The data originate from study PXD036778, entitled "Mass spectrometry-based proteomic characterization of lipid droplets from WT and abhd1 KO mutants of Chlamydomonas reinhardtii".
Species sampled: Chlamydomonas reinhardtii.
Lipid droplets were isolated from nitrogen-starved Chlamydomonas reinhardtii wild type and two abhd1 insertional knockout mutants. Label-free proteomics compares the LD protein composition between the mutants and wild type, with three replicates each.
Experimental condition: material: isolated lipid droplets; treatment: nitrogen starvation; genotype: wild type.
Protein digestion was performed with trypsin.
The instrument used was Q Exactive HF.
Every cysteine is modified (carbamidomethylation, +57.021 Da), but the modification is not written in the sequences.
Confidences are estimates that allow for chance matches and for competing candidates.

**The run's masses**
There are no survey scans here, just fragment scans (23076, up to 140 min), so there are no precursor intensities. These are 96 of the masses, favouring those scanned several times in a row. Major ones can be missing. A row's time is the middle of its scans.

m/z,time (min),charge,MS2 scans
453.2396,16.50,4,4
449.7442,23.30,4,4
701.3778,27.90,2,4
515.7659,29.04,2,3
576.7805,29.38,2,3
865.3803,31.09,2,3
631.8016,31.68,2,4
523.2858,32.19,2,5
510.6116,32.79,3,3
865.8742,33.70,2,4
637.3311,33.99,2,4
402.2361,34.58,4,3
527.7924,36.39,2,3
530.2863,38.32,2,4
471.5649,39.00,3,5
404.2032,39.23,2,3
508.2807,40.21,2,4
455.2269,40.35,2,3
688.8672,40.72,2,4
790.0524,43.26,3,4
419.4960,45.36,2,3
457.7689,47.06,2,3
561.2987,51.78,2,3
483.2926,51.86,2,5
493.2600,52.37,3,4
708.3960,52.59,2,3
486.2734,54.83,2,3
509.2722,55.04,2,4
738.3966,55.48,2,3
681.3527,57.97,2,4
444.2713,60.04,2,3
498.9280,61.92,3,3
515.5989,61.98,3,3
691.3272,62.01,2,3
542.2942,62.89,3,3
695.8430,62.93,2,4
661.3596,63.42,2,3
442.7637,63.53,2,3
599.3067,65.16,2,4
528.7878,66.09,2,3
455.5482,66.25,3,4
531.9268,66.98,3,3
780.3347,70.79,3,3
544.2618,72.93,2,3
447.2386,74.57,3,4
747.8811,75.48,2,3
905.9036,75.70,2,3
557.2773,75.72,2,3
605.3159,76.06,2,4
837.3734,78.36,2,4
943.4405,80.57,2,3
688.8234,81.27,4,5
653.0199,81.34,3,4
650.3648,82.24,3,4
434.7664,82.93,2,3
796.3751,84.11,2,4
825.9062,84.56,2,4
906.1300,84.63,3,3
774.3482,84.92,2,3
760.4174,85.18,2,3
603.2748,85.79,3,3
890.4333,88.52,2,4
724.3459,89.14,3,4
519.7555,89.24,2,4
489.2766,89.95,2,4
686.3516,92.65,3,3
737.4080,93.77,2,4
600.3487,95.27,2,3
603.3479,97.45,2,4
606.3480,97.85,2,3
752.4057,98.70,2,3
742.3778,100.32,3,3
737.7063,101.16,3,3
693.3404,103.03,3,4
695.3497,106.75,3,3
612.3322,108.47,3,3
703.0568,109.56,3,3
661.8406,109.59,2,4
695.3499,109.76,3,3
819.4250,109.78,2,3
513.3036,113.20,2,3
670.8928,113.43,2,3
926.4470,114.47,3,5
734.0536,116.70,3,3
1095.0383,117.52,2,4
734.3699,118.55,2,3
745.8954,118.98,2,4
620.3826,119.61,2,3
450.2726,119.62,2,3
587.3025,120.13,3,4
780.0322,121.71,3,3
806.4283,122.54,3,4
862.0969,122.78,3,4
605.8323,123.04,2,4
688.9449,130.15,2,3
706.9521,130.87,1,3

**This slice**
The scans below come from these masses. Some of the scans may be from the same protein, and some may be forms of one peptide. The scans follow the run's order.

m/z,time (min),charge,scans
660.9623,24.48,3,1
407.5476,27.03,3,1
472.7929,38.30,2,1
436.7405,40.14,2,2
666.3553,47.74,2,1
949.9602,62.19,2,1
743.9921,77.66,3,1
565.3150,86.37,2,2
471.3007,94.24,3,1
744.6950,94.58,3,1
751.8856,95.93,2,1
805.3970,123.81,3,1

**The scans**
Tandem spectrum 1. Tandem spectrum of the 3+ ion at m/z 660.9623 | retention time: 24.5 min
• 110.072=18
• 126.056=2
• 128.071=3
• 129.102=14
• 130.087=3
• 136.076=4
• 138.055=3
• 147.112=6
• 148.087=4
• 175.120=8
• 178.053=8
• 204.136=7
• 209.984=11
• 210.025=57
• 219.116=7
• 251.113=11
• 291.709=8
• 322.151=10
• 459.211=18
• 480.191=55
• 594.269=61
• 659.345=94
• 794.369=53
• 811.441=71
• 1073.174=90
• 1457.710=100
Leading candidate: (+42.01)-AHAHHTM(+15.99)DVESLSSSEGK
P(correct): 90%
Other possibilities: nothing close
From: GPR1/FUN34/yaaH family protein (CHLRE_17g702950v5, A0A2K3CP19)
Identified fragments: [(594.27, "y6"), (480.19, "b8(2+)"), (459.21, "b4"), (110.07, "immonium H"), (129.10, "y1-H2O"), (251.11, "b2"), (322.15, "b3"), (204.14, "y2"), (147.11, "y1"), (130.09, "y1-NH3")]

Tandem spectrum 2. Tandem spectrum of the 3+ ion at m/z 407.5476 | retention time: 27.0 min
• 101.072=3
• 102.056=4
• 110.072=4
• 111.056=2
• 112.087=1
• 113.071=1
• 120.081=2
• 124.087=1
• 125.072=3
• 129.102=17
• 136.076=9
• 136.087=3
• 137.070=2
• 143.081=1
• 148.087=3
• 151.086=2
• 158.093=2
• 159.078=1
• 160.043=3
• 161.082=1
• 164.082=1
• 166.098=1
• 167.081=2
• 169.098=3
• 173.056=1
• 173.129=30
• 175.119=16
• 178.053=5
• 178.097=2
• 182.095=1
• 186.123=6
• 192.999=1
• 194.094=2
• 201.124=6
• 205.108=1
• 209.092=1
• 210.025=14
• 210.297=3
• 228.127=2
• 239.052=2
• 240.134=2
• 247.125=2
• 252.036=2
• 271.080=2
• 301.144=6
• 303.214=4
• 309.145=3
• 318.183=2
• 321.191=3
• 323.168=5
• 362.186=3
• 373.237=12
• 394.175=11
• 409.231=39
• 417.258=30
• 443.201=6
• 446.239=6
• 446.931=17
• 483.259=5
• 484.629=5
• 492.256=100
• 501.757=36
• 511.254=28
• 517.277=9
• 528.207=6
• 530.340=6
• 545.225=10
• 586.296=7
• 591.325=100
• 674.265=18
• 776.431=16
Leading candidate: TVEDGKVGPYR
P(correct): 99%
Other possibilities: nothing close
From: Long-chain-fatty-acid--CoA ligase (CHLRE_03g182050v5, A8JH58)
Identified fragments: [(492.26, "y4"), (591.33, "y5"), (501.76, "y9-H2O(2+)"), (173.13, "a2"), (175.12, "y1"), (136.08, "immonium Y"), (446.24, "y8(2+)"), (186.12, "internal GK"), (201.12, "b2"), (102.06, "immonium E"), (158.09, "y1-NH3"), (173.06, "internal DG"), (112.09, "immonium R-NH3"), (161.08, "y2-NH3(2+)")]

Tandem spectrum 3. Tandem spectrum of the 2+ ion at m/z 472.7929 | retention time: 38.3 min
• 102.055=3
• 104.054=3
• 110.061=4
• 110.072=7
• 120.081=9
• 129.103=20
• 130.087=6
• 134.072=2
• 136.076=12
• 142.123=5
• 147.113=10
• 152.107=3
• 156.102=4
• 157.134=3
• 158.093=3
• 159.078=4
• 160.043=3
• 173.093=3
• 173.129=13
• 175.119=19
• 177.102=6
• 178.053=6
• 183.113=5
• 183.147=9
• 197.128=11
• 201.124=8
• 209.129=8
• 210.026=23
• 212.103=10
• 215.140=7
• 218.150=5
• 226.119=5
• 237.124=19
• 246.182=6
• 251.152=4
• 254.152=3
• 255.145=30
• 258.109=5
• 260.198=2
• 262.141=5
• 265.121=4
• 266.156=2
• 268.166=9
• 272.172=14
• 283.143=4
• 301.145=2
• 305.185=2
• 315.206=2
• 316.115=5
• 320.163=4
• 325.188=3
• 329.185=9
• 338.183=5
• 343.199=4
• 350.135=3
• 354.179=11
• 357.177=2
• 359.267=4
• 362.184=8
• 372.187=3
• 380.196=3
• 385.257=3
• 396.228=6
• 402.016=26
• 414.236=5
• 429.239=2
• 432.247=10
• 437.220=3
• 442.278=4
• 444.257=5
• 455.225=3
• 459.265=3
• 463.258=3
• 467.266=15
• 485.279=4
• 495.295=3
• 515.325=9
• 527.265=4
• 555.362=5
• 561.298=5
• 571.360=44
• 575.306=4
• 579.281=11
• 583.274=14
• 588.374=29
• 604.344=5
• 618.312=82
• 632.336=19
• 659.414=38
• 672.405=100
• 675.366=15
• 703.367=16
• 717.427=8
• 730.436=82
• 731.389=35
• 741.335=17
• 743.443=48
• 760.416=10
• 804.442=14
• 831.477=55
Leading candidate: LTAAGATIVK
P(correct): 99%
Other possibilities: nothing close
From: Secretory carrier-associated membrane protein (CHLRE_02g089900v5, A0A2K3E134)
Identified fragments: [(659.41, "y7"), (588.37, "y6"), (129.10, "y1-H2O"), (467.27, "b6-H2O"), (197.13, "b2-H2O"), (147.11, "y1"), (268.17, "b3-H2O"), (215.14, "b2"), (246.18, "y2"), (130.09, "y1-NH3"), (396.23, "b5-H2O"), (414.24, "b5"), (343.20, "internal GATI"), (485.28, "b6"), (359.27, "y3")]

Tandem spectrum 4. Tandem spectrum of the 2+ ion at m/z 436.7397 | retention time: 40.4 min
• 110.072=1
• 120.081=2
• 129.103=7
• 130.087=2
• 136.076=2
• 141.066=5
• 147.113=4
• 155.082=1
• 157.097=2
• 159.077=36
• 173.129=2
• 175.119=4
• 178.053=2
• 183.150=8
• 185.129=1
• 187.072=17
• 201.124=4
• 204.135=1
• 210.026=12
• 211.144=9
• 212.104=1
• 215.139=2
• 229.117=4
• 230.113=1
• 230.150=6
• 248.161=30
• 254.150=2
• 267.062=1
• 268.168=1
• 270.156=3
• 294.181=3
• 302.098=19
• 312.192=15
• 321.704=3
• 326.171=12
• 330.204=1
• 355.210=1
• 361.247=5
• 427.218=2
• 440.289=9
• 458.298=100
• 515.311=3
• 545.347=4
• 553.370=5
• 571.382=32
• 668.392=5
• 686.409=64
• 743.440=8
Leading candidate: DADLPITK
P(correct): 99%
Other possibilities: nothing close
From: Photosystem I reaction center subunit VI, chloroplastic (PSAH, P13352)
Identified fragments: [(458.30, "y4"), (686.41, "y6"), (159.08, "a2"), (571.38, "y5"), (248.16, "y2"), (302.10, "b3"), (187.07, "b2"), (312.19, "internal PIT"), (326.17, "internal DLP"), (211.14, "internal LP"), (440.29, "y4-H2O"), (183.15, "internal LP-CO"), (129.10, "y1-H2O"), (230.15, "y2-H2O"), (361.25, "y3"), (668.39, "y6-H2O"), (553.37, "y5-H2O"), (147.11, "y1"), (201.12, "internal DL-CO"), (229.12, "internal DL"), (294.18, "internal PIT-H2O"), (130.09, "y1-NH3"), (215.14, "internal IT")]

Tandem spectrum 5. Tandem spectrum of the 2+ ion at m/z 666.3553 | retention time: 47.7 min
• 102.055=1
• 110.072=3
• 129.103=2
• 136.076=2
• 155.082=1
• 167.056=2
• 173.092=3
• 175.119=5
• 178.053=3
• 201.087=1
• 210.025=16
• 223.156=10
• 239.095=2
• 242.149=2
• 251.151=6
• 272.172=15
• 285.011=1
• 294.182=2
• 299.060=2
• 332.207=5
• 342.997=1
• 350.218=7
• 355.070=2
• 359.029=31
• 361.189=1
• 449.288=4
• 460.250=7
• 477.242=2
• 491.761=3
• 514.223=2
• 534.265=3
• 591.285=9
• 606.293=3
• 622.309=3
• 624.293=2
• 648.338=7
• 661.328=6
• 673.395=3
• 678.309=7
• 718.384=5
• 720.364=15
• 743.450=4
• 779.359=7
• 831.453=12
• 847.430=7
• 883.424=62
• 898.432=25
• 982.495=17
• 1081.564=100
Leading candidate: HIVVPNPDVEGR
P(correct): 99%
Other possibilities: nothing close
From: AAA+ ATPase domain-containing protein (CHLRE_13g568400v5, A0A2K3CZG9)
Identified fragments: [(1081.56, "y10"), (883.42, "y8"), (982.50, "y9"), (223.16, "a2"), (460.25, "y4"), (350.22, "b3"), (251.15, "b2"), (332.21, "b3-H2O"), (175.12, "y1"), (449.29, "b4"), (110.07, "immonium H"), (102.06, "immonium E")]

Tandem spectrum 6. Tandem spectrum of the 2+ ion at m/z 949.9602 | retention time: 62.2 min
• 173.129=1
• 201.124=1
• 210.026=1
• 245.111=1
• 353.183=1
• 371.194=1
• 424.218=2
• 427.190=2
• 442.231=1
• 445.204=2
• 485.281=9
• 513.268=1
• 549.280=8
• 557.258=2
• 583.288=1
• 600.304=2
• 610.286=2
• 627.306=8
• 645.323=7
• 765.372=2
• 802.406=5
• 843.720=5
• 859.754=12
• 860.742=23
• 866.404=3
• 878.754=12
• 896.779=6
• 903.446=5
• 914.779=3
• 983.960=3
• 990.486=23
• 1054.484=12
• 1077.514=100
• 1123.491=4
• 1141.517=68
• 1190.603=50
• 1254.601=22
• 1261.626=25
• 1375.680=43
Leading candidate: SLSTANAISSTTTDGGLM(+15.99)R
P(correct): 90%
Other possibilities: nothing close
From: Uncharacterized protein (CHLRE_16g680250v5, A0A2K3CV38)
Identified fragments: [(1077.51, "y11-CH4SO"), (1141.52, "y11"), (1190.60, "y12-CH4SO"), (1375.68, "y14-CH4SO"), (990.49, "y10-CH4SO"), (1254.60, "y12"), (1054.48, "y10"), (485.28, "y5-CH4SO"), (549.28, "y5"), (627.31, "b7-H2O"), (645.32, "b7"), (802.41, "y8-CH4SO"), (866.40, "y8"), (557.26, "b6-NH3"), (201.12, "b2"), (371.19, "b4-H2O"), (173.13, "a2"), (442.23, "b5-H2O")]

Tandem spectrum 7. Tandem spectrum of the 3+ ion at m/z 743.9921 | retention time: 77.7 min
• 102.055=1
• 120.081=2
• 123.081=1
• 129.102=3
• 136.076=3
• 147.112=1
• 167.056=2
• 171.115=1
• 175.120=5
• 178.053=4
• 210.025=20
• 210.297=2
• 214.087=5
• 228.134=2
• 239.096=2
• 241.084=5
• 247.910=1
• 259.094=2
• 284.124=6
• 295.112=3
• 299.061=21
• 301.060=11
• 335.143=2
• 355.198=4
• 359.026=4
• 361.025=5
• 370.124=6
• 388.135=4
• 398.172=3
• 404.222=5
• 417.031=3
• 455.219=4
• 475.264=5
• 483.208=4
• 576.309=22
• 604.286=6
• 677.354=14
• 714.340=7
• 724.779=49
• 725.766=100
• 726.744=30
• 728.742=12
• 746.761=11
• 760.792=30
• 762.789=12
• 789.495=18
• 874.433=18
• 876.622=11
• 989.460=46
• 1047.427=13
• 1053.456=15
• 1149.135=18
Leading candidate: EEELFM(+15.99)PDAVDM(+15.99)NTTATQR
P(correct): 90%
Other possibilities: nothing close
From: GTP-binding protein YPTC5 (YPTC5, Q39573)
Identified fragments: [(989.46, "y9-CH4SO"), (576.31, "y5"), (874.43, "y8-CH4SO"), (1053.46, "y9"), (677.35, "y6"), (370.12, "b3-H2O"), (404.22, "y3"), (175.12, "y1"), (241.08, "b2-H2O"), (475.26, "y4"), (388.14, "b3"), (483.21, "b4-H2O"), (120.08, "immonium F"), (259.09, "b2"), (102.06, "a1")]

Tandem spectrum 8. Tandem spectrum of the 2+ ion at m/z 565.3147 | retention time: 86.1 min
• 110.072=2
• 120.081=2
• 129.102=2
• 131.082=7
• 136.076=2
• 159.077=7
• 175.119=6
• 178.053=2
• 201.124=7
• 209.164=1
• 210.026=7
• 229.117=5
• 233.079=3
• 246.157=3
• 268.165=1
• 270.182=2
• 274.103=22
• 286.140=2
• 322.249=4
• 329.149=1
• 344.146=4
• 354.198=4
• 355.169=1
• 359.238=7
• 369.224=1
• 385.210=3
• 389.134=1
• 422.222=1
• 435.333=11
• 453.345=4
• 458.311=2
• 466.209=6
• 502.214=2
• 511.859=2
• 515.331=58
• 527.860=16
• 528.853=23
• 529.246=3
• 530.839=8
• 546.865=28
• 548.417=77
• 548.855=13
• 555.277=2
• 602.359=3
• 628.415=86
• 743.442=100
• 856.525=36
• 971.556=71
Leading candidate: SADLDLGVIAR
P(correct): 99%
Other possibilities: nothing close
From: AAA+ ATPase domain-containing protein (CHLRE_13g568400v5, A0A2K3CZG9)
Identified fragments: [(743.44, "y7"), (628.42, "y6"), (971.56, "y9"), (515.33, "y5"), (856.53, "y8"), (274.10, "b3"), (201.12, "internal DL-CO"), (159.08, "b2"), (359.24, "y3"), (131.08, "a2"), (175.12, "y1"), (229.12, "internal DL"), (344.15, "internal DLD"), (385.21, "internal DLGV"), (246.16, "y2"), (286.14, "internal DLG"), (458.31, "y4"), (270.18, "internal LGV"), (502.21, "b5")]

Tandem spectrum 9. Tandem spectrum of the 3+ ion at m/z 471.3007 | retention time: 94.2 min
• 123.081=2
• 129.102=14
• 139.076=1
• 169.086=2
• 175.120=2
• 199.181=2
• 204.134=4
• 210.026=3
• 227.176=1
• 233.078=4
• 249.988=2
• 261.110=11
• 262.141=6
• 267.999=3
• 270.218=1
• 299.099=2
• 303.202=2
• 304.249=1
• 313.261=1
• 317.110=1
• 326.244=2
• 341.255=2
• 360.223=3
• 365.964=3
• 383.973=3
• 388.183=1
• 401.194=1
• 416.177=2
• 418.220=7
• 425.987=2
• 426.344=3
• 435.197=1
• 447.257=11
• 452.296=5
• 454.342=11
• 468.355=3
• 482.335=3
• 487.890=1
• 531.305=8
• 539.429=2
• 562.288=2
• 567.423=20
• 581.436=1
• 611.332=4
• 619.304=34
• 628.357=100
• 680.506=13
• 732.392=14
Leading candidate: LLKVIILGDSGVGK
P(correct): 99%
Other possibilities: nothing close
From: GTP-binding protein YPTC5 (YPTC5, Q39573)
Identified fragments: [(619.30, "y7"), (567.42, "b5"), (732.39, "y8"), (129.10, "y1-H2O"), (680.51, "b6"), (454.34, "b4"), (447.26, "y5"), (204.13, "y2"), (360.22, "y4"), (426.34, "a4"), (341.26, "internal LKV"), (539.43, "a5"), (303.20, "y3"), (199.18, "a2"), (326.24, "internal VII"), (562.29, "y6"), (227.18, "b2"), (317.11, "internal GDSG")]

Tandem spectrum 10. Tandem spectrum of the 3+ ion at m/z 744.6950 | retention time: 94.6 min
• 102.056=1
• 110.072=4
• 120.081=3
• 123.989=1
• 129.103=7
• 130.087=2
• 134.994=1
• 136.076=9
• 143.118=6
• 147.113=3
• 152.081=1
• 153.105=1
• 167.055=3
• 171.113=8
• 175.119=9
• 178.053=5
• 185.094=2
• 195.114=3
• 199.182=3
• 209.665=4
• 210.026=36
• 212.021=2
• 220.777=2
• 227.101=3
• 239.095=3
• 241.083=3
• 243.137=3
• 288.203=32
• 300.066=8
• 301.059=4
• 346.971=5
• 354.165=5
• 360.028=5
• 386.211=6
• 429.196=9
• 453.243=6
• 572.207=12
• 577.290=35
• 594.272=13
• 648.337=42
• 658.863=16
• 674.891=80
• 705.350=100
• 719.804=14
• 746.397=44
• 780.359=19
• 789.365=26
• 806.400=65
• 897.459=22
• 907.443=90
Leading candidate: VAEELIFGHDDVTTGASSDLR
P(correct): 99%
Other possibilities: nothing close
From: AAA+ ATPase domain-containing protein (CHLRE_13g568400v5, A0A2K3CZG9)
Identified fragments: [(705.35, "y7"), (907.44, "y9"), (806.40, "y8"), (648.34, "y6"), (577.29, "y5"), (288.20, "y2"), (789.37, "y15(2+)"), (780.36, "y15-H2O(2+)"), (175.12, "y1"), (429.20, "b4"), (171.11, "b2"), (143.12, "a2"), (386.21, "y3-NH3"), (110.07, "immonium H"), (120.08, "immonium F"), (153.11, "b2-H2O"), (102.06, "immonium E")]

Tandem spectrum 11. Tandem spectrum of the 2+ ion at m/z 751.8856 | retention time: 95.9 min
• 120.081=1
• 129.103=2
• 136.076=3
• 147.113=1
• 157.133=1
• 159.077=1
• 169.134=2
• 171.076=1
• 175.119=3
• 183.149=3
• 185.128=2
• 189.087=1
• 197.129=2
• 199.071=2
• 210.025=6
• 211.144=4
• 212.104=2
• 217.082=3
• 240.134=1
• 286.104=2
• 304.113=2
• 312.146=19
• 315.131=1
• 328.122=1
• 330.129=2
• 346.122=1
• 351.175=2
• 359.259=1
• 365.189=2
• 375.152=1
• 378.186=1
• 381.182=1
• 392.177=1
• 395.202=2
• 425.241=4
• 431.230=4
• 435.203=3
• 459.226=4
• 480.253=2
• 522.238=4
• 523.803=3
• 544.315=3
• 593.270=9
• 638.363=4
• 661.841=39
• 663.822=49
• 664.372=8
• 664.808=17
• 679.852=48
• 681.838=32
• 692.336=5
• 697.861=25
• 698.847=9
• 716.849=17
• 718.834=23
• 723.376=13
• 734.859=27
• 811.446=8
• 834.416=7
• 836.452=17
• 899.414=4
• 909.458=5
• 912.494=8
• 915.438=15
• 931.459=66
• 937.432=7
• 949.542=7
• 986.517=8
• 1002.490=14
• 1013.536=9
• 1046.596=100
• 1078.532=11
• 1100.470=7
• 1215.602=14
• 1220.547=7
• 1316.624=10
Leading candidate: LPVDFPAAVASGCAK
P(correct): 99%
Other possibilities: nothing close
From: Uncharacterized protein (CHLRE_07g321400v5, A0A2K3DJ22)
Identified fragments: [(931.46, "y10"), (1078.53, "y11"), (593.27, "y6"), (811.45, "b8"), (834.42, "y9"), (692.34, "y7"), (211.14, "b2"), (522.24, "y5"), (425.24, "b4"), (183.15, "a2"), (435.20, "y4"), (129.10, "y1-H2O"), (120.08, "immonium F"), (378.19, "y3"), (147.11, "y1")]

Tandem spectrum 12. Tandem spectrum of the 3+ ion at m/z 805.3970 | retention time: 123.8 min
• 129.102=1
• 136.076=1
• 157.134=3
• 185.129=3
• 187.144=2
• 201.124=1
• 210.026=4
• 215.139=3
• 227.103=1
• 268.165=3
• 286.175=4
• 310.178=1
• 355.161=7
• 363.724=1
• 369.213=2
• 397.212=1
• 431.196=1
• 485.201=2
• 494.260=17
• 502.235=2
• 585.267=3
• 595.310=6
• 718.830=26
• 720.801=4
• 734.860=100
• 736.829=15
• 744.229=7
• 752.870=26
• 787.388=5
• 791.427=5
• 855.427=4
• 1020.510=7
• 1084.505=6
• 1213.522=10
Leading candidate: AITLTPEQFTVENDLM(+15.99)TPSYK
P(correct): 90%
Other possibilities: nothing close
From: Long-chain-fatty-acid--CoA ligase (CHLRE_03g182050v5, A8JH58)
Identified fragments: [(494.26, "y4"), (1213.52, "y10"), (355.16, "internal PEQ"), (1084.51, "y9"), (595.31, "y5"), (791.43, "y7-CH4SO"), (855.43, "y7"), (286.18, "b3"), (157.13, "a2"), (268.17, "b3-H2O"), (185.13, "b2"), (397.21, "y3"), (129.10, "y1-H2O"), (310.18, "y2"), (136.08, "immonium Y")]

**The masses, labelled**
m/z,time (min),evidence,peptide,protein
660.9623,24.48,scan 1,(+42.01)-AHAHHTM(+15.99)DVESLSSSEGK,GPR1/FUN34/yaaH family protein (A0A2K3CP19)
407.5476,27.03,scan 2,TVEDGKVGPYR,Long-chain-fatty-acid--CoA ligase (A8JH58)
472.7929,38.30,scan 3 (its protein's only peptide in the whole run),LTAAGATIVK,Secretory carrier-associated membrane protein (A0A2K3E134) (rests on one peptide)
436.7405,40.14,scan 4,DADLPITK,PSAH
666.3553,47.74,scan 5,HIVVPNPDVEGR,AAA+ ATPase domain-containing protein (A0A2K3CZG9)
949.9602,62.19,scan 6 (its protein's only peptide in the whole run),SLSTANAISSTTTDGGLM(+15.99)R,Uncharacterized protein (A0A2K3CV38) (rests on one peptide)
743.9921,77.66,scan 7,EEELFM(+15.99)PDAVDM(+15.99)NTTATQR,YPTC5
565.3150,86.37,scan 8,SADLDLGVIAR,AAA+ ATPase domain-containing protein (A0A2K3CZG9)
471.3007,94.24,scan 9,LLKVIILGDSGVGK,YPTC5
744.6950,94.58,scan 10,VAEELIFGHDDVTTGASSDLR,AAA+ ATPase domain-containing protein (A0A2K3CZG9)
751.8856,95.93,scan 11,LPVDFPAAVASGCAK,Uncharacterized protein (A0A2K3DJ22)
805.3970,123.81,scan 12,AITLTPEQFTVENDLM(+15.99)TPSYK,Long-chain-fatty-acid--CoA ligase (A8JH58)

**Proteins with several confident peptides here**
- Scans 2 and 12: 2 peptides of Long-chain-fatty-acid--CoA ligase (CHLRE_03g182050v5, A8JH58). These scans cover residues 56-66 and 610-630 of its 667 residues.
- Scans 5, 8 and 10: 3 peptides of AAA+ ATPase domain-containing protein (CHLRE_13g568400v5, A0A2K3CZG9). These scans cover residues 414-425, 439-449 and 572-592 of its 702 residues.
- Scans 7 and 9: 2 peptides of GTP-binding protein YPTC5 (YPTC5, Q39573). These scans cover residues 8-21 and 182-200 of its 206 residues.